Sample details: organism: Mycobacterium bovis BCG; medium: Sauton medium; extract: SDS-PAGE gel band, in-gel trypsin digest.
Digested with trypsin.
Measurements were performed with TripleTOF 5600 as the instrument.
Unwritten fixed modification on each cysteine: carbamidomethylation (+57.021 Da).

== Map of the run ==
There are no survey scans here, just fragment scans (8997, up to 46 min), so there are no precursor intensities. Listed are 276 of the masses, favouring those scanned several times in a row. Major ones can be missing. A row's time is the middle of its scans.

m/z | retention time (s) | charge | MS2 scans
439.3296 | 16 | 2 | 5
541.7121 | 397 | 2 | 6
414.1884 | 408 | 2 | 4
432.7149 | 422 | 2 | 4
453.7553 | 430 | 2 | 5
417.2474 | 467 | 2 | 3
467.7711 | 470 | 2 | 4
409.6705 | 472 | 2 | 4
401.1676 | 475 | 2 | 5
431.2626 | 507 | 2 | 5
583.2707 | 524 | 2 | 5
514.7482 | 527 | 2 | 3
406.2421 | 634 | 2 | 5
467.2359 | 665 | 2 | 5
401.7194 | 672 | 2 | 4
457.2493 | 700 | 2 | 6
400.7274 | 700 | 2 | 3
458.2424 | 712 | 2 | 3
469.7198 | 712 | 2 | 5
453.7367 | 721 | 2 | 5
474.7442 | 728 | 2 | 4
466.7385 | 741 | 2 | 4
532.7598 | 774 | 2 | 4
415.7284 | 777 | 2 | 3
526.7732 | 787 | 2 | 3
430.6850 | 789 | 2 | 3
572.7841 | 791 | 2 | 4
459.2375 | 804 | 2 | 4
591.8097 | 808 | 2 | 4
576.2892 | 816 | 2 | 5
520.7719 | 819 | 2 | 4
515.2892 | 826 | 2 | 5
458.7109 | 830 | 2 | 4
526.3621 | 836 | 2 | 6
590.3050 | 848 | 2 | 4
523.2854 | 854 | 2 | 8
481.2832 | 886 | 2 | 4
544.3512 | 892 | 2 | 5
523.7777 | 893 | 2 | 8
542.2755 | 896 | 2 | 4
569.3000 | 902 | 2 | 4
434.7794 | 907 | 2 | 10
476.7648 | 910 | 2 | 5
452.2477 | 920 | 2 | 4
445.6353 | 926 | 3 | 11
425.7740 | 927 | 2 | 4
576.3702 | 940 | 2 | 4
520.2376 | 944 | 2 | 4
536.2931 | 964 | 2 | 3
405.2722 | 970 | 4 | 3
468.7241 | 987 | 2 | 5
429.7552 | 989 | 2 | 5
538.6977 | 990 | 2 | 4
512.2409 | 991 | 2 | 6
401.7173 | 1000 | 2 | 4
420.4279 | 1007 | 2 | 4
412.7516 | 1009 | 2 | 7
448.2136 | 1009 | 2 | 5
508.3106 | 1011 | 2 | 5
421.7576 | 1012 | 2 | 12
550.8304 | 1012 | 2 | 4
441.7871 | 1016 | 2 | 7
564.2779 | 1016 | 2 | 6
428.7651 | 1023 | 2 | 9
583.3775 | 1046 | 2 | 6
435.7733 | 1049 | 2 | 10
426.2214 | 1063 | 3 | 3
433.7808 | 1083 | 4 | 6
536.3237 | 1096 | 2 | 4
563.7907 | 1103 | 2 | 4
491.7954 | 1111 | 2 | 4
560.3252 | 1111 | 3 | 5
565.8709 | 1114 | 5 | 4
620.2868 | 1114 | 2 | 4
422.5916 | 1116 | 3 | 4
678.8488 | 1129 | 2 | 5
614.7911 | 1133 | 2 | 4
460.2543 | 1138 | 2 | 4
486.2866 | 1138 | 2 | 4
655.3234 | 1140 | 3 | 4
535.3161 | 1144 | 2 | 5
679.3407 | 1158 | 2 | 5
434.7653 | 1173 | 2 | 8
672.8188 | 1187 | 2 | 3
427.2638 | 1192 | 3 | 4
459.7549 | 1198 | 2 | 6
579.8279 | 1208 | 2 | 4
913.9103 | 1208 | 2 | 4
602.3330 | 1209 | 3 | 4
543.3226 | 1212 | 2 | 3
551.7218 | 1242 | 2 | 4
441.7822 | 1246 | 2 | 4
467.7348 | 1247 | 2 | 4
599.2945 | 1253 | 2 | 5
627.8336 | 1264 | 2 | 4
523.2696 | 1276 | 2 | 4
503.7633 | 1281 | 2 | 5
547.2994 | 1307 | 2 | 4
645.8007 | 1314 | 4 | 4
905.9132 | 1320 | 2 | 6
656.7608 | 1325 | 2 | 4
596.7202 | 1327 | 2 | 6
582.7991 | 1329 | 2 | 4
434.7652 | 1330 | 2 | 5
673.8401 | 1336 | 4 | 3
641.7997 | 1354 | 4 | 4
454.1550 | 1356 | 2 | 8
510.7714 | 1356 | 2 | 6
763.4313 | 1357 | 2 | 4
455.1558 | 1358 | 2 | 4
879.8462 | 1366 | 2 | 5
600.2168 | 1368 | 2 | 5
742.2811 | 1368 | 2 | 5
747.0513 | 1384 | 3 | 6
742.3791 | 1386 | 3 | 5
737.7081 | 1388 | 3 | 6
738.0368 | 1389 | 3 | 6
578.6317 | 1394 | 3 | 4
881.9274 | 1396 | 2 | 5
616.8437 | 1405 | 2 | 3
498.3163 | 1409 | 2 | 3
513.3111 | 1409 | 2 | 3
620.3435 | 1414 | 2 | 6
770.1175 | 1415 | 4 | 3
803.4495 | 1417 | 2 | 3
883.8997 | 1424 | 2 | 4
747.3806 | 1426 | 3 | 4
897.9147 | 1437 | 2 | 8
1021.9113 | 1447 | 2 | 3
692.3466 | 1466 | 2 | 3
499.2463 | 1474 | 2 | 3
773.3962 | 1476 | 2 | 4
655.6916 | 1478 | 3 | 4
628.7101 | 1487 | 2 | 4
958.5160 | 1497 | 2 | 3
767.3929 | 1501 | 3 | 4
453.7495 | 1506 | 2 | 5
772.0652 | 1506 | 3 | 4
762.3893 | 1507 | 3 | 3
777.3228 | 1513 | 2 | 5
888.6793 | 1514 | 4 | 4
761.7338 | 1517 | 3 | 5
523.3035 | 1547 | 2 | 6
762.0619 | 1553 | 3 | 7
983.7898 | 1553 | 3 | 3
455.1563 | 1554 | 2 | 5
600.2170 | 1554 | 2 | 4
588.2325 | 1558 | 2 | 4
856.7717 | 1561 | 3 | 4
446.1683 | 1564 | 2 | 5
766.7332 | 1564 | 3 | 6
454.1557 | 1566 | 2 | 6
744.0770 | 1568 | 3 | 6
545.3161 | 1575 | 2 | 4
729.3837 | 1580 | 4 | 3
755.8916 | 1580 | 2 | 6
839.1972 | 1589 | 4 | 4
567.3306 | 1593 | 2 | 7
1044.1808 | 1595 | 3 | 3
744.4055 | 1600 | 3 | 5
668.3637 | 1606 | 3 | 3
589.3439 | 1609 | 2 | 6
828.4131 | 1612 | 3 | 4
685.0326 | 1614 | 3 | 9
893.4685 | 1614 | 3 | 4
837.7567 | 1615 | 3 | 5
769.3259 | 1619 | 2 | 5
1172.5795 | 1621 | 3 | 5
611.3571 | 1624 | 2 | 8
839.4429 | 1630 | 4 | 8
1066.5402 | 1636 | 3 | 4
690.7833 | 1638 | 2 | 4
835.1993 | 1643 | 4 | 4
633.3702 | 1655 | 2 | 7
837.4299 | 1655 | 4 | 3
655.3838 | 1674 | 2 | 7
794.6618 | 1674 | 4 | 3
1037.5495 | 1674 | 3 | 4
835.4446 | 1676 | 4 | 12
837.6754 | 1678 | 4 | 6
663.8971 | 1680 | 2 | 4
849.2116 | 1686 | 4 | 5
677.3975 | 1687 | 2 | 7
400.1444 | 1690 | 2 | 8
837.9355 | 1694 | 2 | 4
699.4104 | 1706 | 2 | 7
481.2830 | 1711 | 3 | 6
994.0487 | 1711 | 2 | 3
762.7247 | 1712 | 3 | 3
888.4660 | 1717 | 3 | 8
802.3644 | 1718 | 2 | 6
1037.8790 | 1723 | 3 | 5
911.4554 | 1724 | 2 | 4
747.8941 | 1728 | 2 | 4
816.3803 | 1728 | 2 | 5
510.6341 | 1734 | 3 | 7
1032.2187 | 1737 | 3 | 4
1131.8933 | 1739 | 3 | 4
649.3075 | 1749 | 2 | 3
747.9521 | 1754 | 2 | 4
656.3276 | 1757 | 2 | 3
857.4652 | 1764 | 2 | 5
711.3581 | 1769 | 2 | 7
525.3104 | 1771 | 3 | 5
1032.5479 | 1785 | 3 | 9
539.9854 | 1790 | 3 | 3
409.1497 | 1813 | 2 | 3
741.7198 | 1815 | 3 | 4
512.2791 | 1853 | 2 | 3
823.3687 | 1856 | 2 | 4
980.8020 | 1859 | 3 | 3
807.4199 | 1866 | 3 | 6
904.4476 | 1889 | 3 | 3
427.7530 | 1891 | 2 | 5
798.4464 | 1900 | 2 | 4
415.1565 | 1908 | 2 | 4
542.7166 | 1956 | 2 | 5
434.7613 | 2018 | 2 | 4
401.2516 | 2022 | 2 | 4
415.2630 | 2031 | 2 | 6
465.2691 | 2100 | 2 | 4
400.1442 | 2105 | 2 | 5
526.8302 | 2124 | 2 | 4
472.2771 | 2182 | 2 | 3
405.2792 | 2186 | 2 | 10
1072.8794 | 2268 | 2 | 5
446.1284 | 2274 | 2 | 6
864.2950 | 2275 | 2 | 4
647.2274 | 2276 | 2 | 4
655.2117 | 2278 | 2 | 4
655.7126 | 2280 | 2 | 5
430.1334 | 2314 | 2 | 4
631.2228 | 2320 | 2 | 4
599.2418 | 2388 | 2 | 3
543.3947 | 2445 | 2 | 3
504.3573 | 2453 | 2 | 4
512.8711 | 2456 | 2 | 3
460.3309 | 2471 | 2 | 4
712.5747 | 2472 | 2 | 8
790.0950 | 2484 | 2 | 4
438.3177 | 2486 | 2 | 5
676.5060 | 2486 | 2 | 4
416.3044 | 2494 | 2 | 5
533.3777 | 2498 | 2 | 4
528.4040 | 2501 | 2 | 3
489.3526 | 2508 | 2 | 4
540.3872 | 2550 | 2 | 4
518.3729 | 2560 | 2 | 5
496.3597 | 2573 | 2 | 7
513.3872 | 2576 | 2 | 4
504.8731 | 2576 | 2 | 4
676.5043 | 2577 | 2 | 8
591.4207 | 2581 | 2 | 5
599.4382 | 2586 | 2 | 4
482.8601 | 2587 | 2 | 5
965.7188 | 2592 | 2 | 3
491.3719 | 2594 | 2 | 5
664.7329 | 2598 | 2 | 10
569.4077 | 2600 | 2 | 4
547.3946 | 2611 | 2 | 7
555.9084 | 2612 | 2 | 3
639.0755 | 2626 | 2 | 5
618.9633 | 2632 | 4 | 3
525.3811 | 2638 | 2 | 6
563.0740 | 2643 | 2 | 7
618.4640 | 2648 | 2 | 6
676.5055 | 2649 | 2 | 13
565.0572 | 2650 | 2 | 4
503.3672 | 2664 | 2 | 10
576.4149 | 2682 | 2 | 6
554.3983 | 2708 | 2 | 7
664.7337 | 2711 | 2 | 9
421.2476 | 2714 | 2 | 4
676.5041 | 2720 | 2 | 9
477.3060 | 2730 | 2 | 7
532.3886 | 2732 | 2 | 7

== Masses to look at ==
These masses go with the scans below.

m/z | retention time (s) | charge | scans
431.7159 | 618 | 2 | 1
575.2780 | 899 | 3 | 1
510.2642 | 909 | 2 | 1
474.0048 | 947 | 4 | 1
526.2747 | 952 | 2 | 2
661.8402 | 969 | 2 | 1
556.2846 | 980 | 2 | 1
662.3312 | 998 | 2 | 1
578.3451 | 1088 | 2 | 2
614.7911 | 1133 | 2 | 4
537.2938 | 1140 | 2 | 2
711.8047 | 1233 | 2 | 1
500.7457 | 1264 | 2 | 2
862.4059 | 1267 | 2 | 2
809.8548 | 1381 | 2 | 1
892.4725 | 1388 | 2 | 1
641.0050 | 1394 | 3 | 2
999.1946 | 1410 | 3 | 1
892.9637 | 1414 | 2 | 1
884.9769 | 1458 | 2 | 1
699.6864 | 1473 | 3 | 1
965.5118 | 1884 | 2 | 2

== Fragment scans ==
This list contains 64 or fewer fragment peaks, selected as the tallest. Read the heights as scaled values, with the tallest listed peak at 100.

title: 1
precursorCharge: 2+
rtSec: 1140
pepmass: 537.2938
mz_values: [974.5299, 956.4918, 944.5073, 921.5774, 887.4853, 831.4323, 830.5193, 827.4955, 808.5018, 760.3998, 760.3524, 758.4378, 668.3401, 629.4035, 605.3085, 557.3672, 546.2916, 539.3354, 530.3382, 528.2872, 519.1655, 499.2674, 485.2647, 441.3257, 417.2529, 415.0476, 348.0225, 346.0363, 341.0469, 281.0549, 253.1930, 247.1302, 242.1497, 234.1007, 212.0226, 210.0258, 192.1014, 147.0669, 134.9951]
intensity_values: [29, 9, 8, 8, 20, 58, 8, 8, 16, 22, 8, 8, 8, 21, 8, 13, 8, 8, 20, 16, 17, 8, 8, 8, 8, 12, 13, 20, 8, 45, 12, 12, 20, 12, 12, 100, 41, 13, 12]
Ions assigned:
ion	m/z
y3 +LER	417.2529
y4 +L	530.3382
y5 +V	629.4035
y6 +E	758.4378
y7 +E	887.4853
y8 +S	974.5299
y8-H2O	956.4918
parent-H2O++	528.2872
Match: VSEEVLLER
Match confidence: strong

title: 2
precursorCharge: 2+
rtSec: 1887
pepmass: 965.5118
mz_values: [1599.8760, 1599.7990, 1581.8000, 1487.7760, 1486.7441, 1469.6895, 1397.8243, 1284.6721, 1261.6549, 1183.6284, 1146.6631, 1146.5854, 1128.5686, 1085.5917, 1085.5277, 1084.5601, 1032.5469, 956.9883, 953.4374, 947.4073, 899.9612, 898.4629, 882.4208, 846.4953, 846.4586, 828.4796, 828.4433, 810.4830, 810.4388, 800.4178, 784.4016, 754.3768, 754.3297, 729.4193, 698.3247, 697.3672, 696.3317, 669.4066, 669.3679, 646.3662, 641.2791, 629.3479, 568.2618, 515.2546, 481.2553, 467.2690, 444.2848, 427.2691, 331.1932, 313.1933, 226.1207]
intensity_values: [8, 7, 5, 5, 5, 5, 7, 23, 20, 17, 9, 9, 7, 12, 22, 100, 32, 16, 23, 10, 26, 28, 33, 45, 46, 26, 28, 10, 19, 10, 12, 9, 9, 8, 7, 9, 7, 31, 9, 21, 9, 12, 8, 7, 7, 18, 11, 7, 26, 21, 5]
Ions assigned:
ion	m/z
y3 +QAL	331.1932
y4 +I	444.2848
y8	898.4629
y9 +W	1084.5601
y10 +V	1183.6284
y11 +T	1284.6721
b6	646.3662
b8 +TV	846.4586
b9 +W	1032.5469
b10 +N	1146.5854
b13 +DPQ	1486.7441
b14 +I	1599.7990
b5-H2O	515.2546
b10-H2O	1128.5686
b13-NH3	1469.6895
b14-H2O	1581.8000
parent-NH3++	956.9883
int PQ	226.1207
Match: IFNGTITVWNDPQIQAL
Match confidence: strong

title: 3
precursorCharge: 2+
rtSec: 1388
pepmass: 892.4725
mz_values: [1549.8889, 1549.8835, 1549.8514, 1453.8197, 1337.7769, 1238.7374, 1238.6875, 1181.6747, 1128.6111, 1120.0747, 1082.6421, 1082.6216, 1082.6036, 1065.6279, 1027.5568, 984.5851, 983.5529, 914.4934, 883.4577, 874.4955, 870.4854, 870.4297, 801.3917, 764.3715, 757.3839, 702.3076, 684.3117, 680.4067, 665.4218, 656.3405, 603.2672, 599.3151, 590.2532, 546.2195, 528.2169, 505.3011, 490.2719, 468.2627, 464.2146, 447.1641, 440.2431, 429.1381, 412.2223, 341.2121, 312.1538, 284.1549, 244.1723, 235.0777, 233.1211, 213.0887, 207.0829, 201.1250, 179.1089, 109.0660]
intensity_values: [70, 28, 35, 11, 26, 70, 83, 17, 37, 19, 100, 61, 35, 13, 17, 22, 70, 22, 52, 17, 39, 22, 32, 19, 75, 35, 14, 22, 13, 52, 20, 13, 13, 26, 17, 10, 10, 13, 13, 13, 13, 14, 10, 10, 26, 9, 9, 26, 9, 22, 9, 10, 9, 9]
Ions assigned:
ion	m/z
y6	599.3151
y7 +G	656.3405
y8 +T	757.3839
y10 +LL	983.5529
y11 +V	1082.6216
y12 +V	1181.6747
y13 +G	1238.6875
y14 +V	1337.7769
y16 +PD	1549.8514
b2 +M(ox)S	235.0777
b5 +PDV	546.2195
b7 +GV	702.3076
b8 +V	801.3917
b10 +LL	1027.5568
b11 +T	1128.6111
b4-H2O	429.1381
b5-H2O	528.2169
b7-H2O	684.3117
a2	207.0829
parent-H2O++	883.4577
int PD	213.0887
int PDV	312.1538
Match: M(ox)SPDVGVVLLTGNGPSPK
Match confidence: very strong

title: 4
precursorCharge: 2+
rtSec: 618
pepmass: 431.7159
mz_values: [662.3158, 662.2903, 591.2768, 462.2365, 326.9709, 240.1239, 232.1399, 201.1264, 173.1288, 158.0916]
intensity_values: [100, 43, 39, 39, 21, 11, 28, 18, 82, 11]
Ions assigned: no assignments
Match: unidentified

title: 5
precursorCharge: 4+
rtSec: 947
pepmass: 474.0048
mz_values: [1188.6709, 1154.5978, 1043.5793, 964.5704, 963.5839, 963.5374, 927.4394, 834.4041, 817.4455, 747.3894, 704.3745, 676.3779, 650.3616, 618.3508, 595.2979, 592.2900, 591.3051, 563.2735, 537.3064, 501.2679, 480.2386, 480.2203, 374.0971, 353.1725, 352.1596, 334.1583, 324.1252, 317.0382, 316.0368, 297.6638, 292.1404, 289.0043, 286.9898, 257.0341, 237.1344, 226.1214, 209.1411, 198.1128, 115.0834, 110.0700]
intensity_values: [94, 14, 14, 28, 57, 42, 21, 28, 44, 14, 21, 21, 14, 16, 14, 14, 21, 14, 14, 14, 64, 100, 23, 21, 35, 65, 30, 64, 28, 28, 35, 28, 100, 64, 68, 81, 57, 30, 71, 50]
Ions assigned:
ion	m/z
y11	1188.6709
b2 +HV	237.1344
b3 +D	352.1596
b4 +Q	480.2203
b6++ +PQ	353.1725
y10-H2O++	537.3064
y12-NH3++	650.3616
a2	209.1411
int PGH	292.1404
Imm-H	110.0700
Match: HVDQPQPQPGHGELLIK
Match confidence: strong

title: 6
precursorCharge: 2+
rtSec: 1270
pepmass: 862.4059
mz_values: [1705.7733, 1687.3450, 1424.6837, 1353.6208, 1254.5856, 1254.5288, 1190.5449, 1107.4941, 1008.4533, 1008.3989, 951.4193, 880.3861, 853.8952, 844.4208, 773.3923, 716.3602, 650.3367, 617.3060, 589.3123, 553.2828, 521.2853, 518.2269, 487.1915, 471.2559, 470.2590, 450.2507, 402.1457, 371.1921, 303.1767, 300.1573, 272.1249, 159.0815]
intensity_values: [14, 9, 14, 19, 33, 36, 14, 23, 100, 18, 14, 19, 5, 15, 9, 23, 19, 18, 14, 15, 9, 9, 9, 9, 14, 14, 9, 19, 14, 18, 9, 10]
Ions assigned:
ion	m/z
y2 +QR	303.1767
y3 +F	450.2507
y4 +A	521.2853
y5 +E	650.3367
y7 +DD	880.3861
y8 +A	951.4193
y9 +G	1008.4533
y10 +V	1107.4941
y11 +M(ox)	1254.5288
y12 +V	1353.6208
b3 +GEL	300.1573
b4 +A	371.1921
b5 +V	470.2590
b6 +M(ox)	617.3060
b7 +V	716.3602
b8 +G	773.3923
b9 +A	844.4208
y11-CH4SO	1190.5449
parent-NH3++	853.8952
Match: GELAVM(ox)VGADDEAFQR
Match confidence: very strong

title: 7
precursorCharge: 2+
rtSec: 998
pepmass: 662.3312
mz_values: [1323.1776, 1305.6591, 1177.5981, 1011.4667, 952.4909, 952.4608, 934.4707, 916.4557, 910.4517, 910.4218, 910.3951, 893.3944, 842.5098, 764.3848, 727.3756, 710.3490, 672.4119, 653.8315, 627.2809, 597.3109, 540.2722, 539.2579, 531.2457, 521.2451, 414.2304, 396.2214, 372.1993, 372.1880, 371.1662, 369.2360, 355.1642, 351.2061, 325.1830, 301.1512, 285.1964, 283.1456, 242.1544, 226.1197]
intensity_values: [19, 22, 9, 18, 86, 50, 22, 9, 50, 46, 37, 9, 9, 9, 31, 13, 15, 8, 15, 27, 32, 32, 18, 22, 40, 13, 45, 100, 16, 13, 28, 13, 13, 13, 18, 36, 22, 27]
Ions assigned:
ion	m/z
y4	372.1880
y6 +PA	540.2722
y7 +G	597.3109
y10 +PN(deam)T	910.4218
y11 +T	1011.4667
b3 +ALG	242.1544
b5 +AT	414.2304
b8 +PN(deam)T	727.3756
b11 +GPA	952.4608
b13 +PQ	1177.5981
y4-NH3	355.1642
y10-NH3	893.3944
b5-H2O	396.2214
b8-NH3	710.3490
b11-H2O	934.4707
int PQ	226.1197
Match: ALGATPN(deam)TGPAPQGA
Match confidence: strong

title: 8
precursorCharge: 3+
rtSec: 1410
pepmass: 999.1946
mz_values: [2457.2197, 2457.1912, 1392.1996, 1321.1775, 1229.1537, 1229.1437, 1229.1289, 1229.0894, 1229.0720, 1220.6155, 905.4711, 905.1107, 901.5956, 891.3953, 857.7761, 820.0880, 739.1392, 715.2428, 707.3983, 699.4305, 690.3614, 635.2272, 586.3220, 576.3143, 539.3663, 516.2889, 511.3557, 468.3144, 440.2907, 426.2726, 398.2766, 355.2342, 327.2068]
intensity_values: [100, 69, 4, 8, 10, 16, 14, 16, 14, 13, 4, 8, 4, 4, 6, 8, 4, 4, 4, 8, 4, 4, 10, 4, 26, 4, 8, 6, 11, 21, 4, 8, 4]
Ions assigned:
ion	m/z
y6	586.3220
y11++	576.3143
y24	2457.1912
y24++	1229.0894
y26++ +AL	1321.1775
y28++ +AA	1392.1996
b4	355.2342
b5 +A	426.2726
a5	398.2766
Match: IVAAALPNSSSSQPSYLGTTVHDLPGVGTR
Match confidence: weak

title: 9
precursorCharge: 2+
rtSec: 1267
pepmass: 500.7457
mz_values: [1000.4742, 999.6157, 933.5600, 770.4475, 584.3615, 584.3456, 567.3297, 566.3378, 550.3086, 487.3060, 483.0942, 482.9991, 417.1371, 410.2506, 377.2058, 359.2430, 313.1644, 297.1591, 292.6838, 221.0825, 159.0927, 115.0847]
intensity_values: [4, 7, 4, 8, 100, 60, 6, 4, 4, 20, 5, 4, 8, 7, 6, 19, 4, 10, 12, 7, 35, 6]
Ions assigned:
ion	m/z
y3 +ALR	359.2430
y4 +Q	487.3060
y5 +P	584.3456
y5++	292.6838
y6 +W	770.4475
b3 +DDW	417.1371
y5-NH3	567.3297
y6-NH3++	377.2058
int PQA	297.1591
Imm-W	159.0927
Match: DDWPQALR
Match confidence: strong

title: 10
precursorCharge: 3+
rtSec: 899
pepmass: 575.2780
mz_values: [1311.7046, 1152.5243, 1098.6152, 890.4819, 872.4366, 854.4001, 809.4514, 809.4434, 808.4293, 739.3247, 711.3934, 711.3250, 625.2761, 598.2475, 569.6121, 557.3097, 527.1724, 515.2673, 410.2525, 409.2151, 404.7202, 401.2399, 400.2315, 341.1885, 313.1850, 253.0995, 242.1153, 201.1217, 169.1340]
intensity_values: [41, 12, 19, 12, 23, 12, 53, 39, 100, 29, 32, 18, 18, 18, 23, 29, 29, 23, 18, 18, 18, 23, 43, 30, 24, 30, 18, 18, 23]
Ions assigned: no assignments
Match: unknown

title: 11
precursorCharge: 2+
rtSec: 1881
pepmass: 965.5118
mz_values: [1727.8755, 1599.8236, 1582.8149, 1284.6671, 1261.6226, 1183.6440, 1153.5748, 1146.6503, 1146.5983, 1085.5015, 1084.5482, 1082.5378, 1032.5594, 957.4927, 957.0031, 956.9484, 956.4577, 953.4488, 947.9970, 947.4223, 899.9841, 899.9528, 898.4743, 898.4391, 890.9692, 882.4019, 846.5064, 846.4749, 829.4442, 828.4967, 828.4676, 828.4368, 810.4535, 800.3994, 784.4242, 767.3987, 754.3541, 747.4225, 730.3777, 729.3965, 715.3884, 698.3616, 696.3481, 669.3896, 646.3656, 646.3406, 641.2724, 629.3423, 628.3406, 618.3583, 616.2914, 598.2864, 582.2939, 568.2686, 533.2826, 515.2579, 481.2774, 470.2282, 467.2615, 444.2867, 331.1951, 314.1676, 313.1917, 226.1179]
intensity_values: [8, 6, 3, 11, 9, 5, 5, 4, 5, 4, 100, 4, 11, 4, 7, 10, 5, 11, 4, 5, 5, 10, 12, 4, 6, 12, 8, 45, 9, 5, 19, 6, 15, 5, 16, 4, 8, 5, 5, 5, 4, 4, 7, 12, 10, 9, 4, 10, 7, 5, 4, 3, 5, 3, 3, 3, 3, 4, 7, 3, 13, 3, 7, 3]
The same precursor as scan 2 and at about the same time. The peaks in common include scan 2's b9, b10, b14, y3, y4, y8, y9 and y11.
Ions assigned:
ion	m/z
y3 +QAL	331.1951
y4 +I	444.2867
y6 +PQ	669.3896
y7 +D	784.4242
y8 +N	898.4743
y9 +W	1084.5482
y11 +TV	1284.6671
b6	646.3656
b8 +TV	846.4749
b9 +W	1032.5594
b10 +N	1146.5983
b11 +D	1261.6226
b14 +PQI	1599.8236
b15 +Q	1727.8755
y3-NH3	314.1676
y7-NH3	767.3987
b5-H2O	515.2579
b6-H2O	628.3406
b7-H2O	729.3965
b7-NH3	730.3777
b8-H2O	828.4676
b8-NH3	829.4442
b14-NH3	1582.8149
parent-NH3++	957.0031
int PQ	226.1179
int PQIQ	467.2615
Match: IFNGTITVWNDPQIQAL
Match confidence: very strong

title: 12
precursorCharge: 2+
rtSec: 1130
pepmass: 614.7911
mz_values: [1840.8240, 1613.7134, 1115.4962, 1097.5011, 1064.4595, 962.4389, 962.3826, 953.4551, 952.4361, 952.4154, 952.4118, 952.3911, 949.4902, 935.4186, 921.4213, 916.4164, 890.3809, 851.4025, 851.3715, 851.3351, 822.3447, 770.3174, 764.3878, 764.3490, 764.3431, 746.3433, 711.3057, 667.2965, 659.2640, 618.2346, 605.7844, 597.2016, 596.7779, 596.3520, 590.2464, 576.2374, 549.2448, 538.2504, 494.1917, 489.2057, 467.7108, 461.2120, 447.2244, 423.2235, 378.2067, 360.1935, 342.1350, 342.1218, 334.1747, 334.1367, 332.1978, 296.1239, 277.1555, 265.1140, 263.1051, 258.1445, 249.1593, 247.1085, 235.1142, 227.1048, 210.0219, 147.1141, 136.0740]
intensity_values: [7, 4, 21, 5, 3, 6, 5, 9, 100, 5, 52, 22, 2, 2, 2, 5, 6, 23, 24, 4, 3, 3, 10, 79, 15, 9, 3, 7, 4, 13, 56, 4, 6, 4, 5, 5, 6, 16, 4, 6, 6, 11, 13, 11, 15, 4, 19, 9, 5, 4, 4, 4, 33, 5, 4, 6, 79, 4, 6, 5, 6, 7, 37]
Ions assigned:
ion	m/z
y1 +K	147.1141
y3 +FE	423.2235
y4 +D	538.2504
y5 +E	667.2965
y6 +P	764.3490
y7 +S	851.3715
y8 +T	952.4361
y9 +Y	1115.4962
b2 +LY	277.1555
b3 +T	378.2067
y2-H2O	258.1445
y6-H2O	746.3433
y8-H2O++	467.7108
y9-H2O++	549.2448
b3-H2O	360.1935
b4-H2O	447.2244
b8-H2O	935.4186
b9-H2O	1064.4595
a2	249.1593
parent-H2O++	605.7844
int PE	227.1048
int DF	263.1051
Imm-Y	136.0740
Match: LYTSPEDFEK
Match confidence: very strong

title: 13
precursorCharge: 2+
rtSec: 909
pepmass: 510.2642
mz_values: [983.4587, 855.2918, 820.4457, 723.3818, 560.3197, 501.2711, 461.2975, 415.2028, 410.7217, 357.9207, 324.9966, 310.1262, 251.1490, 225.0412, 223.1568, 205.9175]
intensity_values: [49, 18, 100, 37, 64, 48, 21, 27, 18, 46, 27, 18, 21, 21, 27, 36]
Ions assigned:
ion	m/z
y6	560.3197
y7 +Y	723.3818
y8 +P	820.4457
y8++	410.7217
parent-H2O++	501.2711
Match: QAPYGLAGSR
Match confidence: moderate

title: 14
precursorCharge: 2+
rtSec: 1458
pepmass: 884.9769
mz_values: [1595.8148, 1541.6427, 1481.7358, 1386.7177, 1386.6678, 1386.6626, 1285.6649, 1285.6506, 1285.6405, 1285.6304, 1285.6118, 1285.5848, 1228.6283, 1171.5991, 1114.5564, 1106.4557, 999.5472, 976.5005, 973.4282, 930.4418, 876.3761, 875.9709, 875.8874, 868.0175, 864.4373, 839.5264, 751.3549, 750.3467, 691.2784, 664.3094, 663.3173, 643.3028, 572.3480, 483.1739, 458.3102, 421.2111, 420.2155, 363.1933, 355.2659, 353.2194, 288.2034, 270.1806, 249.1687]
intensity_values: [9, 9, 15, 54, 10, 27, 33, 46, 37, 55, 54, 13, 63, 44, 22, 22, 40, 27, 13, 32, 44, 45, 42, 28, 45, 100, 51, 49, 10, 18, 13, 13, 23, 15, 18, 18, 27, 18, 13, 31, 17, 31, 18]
Ions assigned:
ion	m/z
y2 +IR	288.2034
y4 +AV	458.3102
y5 +N	572.3480
y8 +PGL	839.5264
y9 +C	999.5472
y10 +D	1114.5564
y11 +G	1171.5991
y12 +G	1228.6283
y13 +G	1285.6304
y14 +T	1386.6678
b3 +IGV	270.1806
b10	930.4418
b16	1481.7358
parent-H2O++	875.9709
Match: IGVLTGGGDCPGLNAVIR
Match confidence: very strong

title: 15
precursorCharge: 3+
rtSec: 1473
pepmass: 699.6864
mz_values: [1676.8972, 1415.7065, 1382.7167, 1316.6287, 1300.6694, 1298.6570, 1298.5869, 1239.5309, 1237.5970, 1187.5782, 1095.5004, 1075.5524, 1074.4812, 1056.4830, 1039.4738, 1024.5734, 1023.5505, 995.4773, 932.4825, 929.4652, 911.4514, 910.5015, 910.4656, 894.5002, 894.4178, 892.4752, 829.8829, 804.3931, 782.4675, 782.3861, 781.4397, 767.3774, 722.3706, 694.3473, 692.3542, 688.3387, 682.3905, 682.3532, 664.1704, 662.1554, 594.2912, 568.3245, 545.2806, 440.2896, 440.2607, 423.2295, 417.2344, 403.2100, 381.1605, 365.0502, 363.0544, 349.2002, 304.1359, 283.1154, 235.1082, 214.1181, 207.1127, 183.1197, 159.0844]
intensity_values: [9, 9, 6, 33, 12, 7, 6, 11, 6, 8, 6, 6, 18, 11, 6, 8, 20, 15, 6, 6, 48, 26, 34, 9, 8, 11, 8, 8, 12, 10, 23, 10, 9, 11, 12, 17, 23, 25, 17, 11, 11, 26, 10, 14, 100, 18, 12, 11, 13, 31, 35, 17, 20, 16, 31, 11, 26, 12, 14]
Ions assigned:
ion	m/z
y4	440.2607
y5 +Q	568.3245
y6 +N	682.3532
y7 +V	781.4397
y8 +E	910.4656
y9 +L	1023.5505
y11 +NY	1300.6694
b2 +AY	235.1082
b10	1074.4812
b11 +L	1187.5782
b12 +E	1316.6287
b13 +V	1415.7065
y4-NH3	423.2295
y8-H2O	892.4752
y12-NH3	1382.7167
b10-H2O	1056.4830
b12-H2O	1298.5869
a2	207.1127
int VN	214.1181
Match: AYSVGGYVNYLEVNQPPAR
Match confidence: strong

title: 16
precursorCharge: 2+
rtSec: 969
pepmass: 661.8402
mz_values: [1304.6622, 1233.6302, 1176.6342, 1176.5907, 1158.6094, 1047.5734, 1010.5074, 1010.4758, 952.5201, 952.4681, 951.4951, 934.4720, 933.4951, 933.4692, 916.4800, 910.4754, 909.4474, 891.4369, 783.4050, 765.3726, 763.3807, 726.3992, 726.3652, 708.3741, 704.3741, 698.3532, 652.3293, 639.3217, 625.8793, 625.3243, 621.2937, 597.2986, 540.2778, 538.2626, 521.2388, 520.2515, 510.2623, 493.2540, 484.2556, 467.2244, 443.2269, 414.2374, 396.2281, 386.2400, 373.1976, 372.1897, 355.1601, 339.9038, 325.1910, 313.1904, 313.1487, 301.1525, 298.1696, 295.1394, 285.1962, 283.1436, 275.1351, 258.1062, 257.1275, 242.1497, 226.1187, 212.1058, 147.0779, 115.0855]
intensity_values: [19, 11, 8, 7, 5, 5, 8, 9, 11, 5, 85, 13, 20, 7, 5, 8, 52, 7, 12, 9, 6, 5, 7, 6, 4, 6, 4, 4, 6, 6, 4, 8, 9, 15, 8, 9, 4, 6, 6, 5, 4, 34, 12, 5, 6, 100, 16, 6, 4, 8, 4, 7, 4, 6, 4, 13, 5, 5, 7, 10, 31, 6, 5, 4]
Relative to scan 7, the neutral mass is about 0.98 Da lighter. Recurring here: scan 7's b3, b5, y4, y6 and y7. Shifted by that mass: scan 7's b11 to 951.4951, b13 to 1176.5907, y10 to 909.4474, y11 to 1010.4758.
Ions assigned:
ion	m/z
y2 +GA	147.0779
y3 +Q	275.1351
y4 +P	372.1897
y5 +A	443.2269
y6 +P	540.2778
y7 +G	597.2986
y8 +T	698.3532
y10 +PN	909.4474
y11 +T	1010.4758
b3 +ALG	242.1497
b4 +A	313.1904
b5 +T	414.2374
b7 +PN	625.3243
b8 +T	726.3652
b9 +G	783.4050
b11 +PA	951.4951
b13 +PQ	1176.5907
b14 +G	1233.6302
y3-H2O	257.1275
y3-NH3	258.1062
y4-NH3	355.1601
y10-H2O	891.4369
b5-H2O	396.2281
b8-H2O	708.3741
b11-H2O	933.4692
b11-NH3	934.4720
b13-H2O	1158.6094
a4	285.1962
a5	386.2400
int PN	212.1058
int PQ	226.1187
int PQG	283.1436
int PNTGP	467.2244
int PNTGPA	538.2626
Match: ALGATPNTGPAPQGA
Match confidence: very strong

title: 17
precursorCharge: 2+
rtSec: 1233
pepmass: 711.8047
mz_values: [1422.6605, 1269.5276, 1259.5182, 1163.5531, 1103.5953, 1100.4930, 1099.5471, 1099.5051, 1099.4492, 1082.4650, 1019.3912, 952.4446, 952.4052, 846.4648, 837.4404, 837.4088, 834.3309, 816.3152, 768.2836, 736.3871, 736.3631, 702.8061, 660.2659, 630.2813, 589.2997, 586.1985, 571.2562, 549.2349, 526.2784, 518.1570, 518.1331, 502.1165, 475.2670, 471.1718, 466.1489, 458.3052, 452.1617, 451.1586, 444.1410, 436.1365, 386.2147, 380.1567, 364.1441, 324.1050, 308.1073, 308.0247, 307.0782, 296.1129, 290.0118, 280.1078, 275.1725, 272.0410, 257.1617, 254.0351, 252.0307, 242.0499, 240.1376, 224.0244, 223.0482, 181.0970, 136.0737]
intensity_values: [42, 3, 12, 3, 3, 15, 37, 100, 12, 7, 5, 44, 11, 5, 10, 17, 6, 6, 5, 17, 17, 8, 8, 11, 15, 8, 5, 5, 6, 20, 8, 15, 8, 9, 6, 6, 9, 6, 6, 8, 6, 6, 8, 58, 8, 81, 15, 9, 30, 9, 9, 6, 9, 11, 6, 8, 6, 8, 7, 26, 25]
Ions assigned:
ion	m/z
y2 +QK	275.1725
y5 +NAE	589.2997
y6 +F	736.3631
y7 +T	837.4088
y8 +D	952.4446
y9 +F	1099.5051
y10 +C	1259.5182
y10++	630.2813
b2 +YC	324.1050
b3 +F	471.1718
b4 +D	586.1985
b8	1019.3912
y2-H2O	257.1617
y9-NH3	1082.4650
b6-H2O	816.3152
parent-H2O++	702.8061
Imm-Y	136.0737
Match: YCFDTFNAEQK
Match confidence: very strong

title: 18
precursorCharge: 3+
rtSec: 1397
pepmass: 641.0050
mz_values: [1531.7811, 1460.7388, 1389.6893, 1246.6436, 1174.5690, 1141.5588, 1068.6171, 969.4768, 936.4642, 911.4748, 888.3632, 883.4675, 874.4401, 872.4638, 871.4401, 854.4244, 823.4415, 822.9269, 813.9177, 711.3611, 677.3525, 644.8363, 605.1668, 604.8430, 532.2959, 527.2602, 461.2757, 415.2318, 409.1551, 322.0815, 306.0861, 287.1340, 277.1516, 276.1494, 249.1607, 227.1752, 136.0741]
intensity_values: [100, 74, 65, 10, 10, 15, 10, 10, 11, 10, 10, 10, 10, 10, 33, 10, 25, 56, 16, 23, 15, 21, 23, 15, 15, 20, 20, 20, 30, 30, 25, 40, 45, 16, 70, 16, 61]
Ions assigned:
ion	m/z
y3 +PGN	287.1340
y4 +K	415.2318
y6 +VY	677.3525
y8 +HG	871.4401
y11 +GNV	1141.5588
y12++ +F	644.8363
y13 +T	1389.6893
y14 +A	1460.7388
y15 +A	1531.7811
y16++ +L	822.9269
b2 +YL	277.1516
b4 +LA	461.2757
y8-NH3	854.4244
y16-H2O++	813.9177
a2	249.1607
int LL	227.1752
Imm-Y	136.0741
Match: YLLAATFGNVHGVYKPGN
Match confidence: very strong

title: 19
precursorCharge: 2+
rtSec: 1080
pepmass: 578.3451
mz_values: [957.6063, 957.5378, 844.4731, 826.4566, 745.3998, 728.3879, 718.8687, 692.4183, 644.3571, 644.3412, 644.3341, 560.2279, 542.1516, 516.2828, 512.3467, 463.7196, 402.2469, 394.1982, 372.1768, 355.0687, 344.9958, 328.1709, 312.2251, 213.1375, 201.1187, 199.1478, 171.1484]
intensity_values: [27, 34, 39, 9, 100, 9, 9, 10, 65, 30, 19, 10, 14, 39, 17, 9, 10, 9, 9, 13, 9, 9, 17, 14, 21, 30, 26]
Ions assigned:
ion	m/z
y4	402.2469
y6 +GG	516.2828
y8 +GA	644.3412
y9 +T	745.3998
y10 +V	844.4731
y11 +I	957.5378
b2 +VV	199.1478
b3 +I	312.2251
b5 +VT	512.3467
y10-H2O	826.4566
a2	171.1484
Match: VVIVTGAGGGIGR
Match confidence: strong
Not ruled out: VIVVTGAGGGLGR (very weak)
More than one sequence is compatible with the scan.

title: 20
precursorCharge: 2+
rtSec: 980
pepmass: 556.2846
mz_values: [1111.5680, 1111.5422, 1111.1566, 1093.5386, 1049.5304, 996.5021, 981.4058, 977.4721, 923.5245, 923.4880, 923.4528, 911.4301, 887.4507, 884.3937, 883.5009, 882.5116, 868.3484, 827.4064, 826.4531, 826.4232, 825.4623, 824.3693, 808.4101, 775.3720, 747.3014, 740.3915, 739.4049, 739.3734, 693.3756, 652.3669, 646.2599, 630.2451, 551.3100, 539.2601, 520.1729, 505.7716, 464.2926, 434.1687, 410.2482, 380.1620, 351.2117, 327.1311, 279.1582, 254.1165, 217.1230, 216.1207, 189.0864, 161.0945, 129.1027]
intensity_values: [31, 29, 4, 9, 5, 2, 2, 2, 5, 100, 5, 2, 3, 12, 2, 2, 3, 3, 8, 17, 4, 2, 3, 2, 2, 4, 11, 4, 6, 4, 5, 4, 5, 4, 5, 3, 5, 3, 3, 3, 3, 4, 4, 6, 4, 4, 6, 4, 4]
Ions assigned:
ion	m/z
y4	464.2926
y5 +S	551.3100
y6 +T	652.3669
y7 +S	739.4049
y8 +S	826.4232
y9 +P	923.4880
b2 +TS	189.0864
y1-H2O	129.1027
y8-H2O	808.4101
a2	161.0945
parent	1111.5680
Match: TSPSSTSIGFK
Match confidence: very strong

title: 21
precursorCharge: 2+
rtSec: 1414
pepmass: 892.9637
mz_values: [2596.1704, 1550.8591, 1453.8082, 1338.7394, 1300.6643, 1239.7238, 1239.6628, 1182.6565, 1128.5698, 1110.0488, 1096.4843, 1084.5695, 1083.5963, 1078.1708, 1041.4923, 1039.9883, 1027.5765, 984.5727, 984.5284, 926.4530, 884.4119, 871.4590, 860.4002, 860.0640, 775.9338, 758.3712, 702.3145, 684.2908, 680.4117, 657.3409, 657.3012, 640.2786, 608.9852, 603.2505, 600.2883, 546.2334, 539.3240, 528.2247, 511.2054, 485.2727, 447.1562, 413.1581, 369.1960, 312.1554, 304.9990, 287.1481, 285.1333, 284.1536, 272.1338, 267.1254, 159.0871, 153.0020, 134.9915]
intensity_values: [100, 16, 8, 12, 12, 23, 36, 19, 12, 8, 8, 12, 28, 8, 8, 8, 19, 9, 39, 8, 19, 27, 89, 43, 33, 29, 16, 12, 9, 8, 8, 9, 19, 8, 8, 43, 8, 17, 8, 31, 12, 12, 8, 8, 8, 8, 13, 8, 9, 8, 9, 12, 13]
Relative to scan 3, the neutral mass is about 0.98 Da heavier. Shared peaks include that scan's b5 and b7. Shifted by that mass: scan 3's y6 to 600.2883, y8 to 758.3712, y10 to 984.5284, y11 to 1083.5963, y12 to 1182.6565.
Ions assigned:
ion	m/z
y5	485.2727
y6 +N(deam)	600.2883
y8 +TG	758.3712
y9 +L	871.4590
y10 +L	984.5284
y11 +V	1083.5963
y12 +V	1182.6565
y14 +VG	1338.7394
y15 +D	1453.8082
y16 +P	1550.8591
y16++	775.9338
b4	447.1562
b5 +V	546.2334
b6 +G	603.2505
b7 +V	702.3145
b13	1300.6643
b7-H2O	684.2908
int PDV	312.1554
Match: M(ox)SPDVGVVLLTGN(deam)GPSPK
Match confidence: strong

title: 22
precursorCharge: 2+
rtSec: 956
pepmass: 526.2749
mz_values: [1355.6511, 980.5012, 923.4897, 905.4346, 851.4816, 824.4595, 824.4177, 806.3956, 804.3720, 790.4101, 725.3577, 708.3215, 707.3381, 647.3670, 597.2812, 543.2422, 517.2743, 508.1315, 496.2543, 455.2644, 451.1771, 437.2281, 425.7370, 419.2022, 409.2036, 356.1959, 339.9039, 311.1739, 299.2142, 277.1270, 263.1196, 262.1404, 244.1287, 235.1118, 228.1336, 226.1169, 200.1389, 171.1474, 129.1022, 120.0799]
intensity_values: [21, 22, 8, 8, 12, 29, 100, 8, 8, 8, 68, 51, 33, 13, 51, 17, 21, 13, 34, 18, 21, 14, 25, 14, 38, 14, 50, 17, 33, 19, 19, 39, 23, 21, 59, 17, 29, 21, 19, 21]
Ions assigned:
ion	m/z
y2 +DK	262.1404
y3 +F	409.2036
y5 +TS	597.2812
y6 +Q	725.3577
y7 +V	824.4177
y8 +V	923.4897
y9 +G	980.5012
b3 +AGV	228.1336
b5 +VQ	455.2644
b8 +TSF	790.4101
b9 +D	905.4346
y1-H2O	129.1022
y2-H2O	244.1287
y6-H2O	707.3381
y6-NH3	708.3215
y7-H2O	806.3956
a3	200.1389
parent-H2O++	517.2743
Imm-F	120.0799
Match: AGVVQTSFDK
Match confidence: very strong

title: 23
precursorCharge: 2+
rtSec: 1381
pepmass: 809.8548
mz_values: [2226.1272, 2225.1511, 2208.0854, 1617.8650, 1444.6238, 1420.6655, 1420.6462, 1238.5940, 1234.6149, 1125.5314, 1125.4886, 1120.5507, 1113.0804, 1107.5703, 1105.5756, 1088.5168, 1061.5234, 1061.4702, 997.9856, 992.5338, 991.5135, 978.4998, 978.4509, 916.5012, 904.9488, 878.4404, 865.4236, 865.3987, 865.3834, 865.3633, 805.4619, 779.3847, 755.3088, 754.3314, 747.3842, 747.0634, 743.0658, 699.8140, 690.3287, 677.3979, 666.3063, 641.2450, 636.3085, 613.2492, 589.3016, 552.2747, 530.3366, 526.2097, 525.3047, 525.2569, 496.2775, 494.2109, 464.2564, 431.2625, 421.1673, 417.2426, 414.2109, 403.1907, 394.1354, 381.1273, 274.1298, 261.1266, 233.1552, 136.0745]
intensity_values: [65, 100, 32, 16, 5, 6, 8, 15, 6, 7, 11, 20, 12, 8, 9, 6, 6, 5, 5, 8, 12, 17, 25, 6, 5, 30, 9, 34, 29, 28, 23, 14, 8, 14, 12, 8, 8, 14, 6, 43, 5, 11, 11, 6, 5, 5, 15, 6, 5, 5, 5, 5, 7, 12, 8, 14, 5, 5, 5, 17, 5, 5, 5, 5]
Ions assigned:
ion	m/z
y4	464.2564
y6 +GD	636.3085
y9 +GGD	865.3834
y10 +I	978.4509
y11 +M(ox)	1125.4886
y12 +L	1238.5940
y13++ +C	699.8140
b3 +GYC	381.1273
b4 +L	494.2109
b5 +M(ox)	641.2450
b6 +I	754.3314
b6-CH4SO	690.3287
a5	613.2492
Imm-Y	136.0745
Match: GYCLM(ox)IGGDGDAFAR
Match confidence: very strong

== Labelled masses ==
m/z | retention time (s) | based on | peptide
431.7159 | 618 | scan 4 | unknown
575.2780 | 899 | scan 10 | unknown
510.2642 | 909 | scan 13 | QAPYGLAGSR (uncertain)
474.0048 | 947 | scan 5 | HVDQPQPQPGHGELLIK
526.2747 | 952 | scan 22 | AGVVQTSFDK
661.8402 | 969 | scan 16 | ALGATPNTGPAPQGA
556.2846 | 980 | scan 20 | TSPSSTSIGFK
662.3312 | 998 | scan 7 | ALGATPN(deam)TGPAPQGA
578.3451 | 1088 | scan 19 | VVIVTGAGGGIGR
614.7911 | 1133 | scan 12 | LYTSPEDFEK
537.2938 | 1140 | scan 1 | VSEEVLLER
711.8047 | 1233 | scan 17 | YCFDTFNAEQK
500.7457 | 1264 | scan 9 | DDWPQALR
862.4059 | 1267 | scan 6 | GELAVM(ox)VGADDEAFQR
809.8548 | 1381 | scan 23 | GYCLM(ox)IGGDGDAFAR
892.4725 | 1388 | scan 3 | M(ox)SPDVGVVLLTGNGPSPK
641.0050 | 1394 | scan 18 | YLLAATFGNVHGVYKPGN
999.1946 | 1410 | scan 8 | IVAAALPNSSSSQPSYLGTTVHDLPGVGTR (uncertain)
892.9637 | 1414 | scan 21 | M(ox)SPDVGVVLLTGN(deam)GPSPK
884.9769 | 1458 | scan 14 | IGVLTGGGDCPGLNAVIR
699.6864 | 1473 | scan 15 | AYSVGGYVNYLEVNQPPAR
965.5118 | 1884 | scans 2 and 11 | IFNGTITVWNDPQIQAL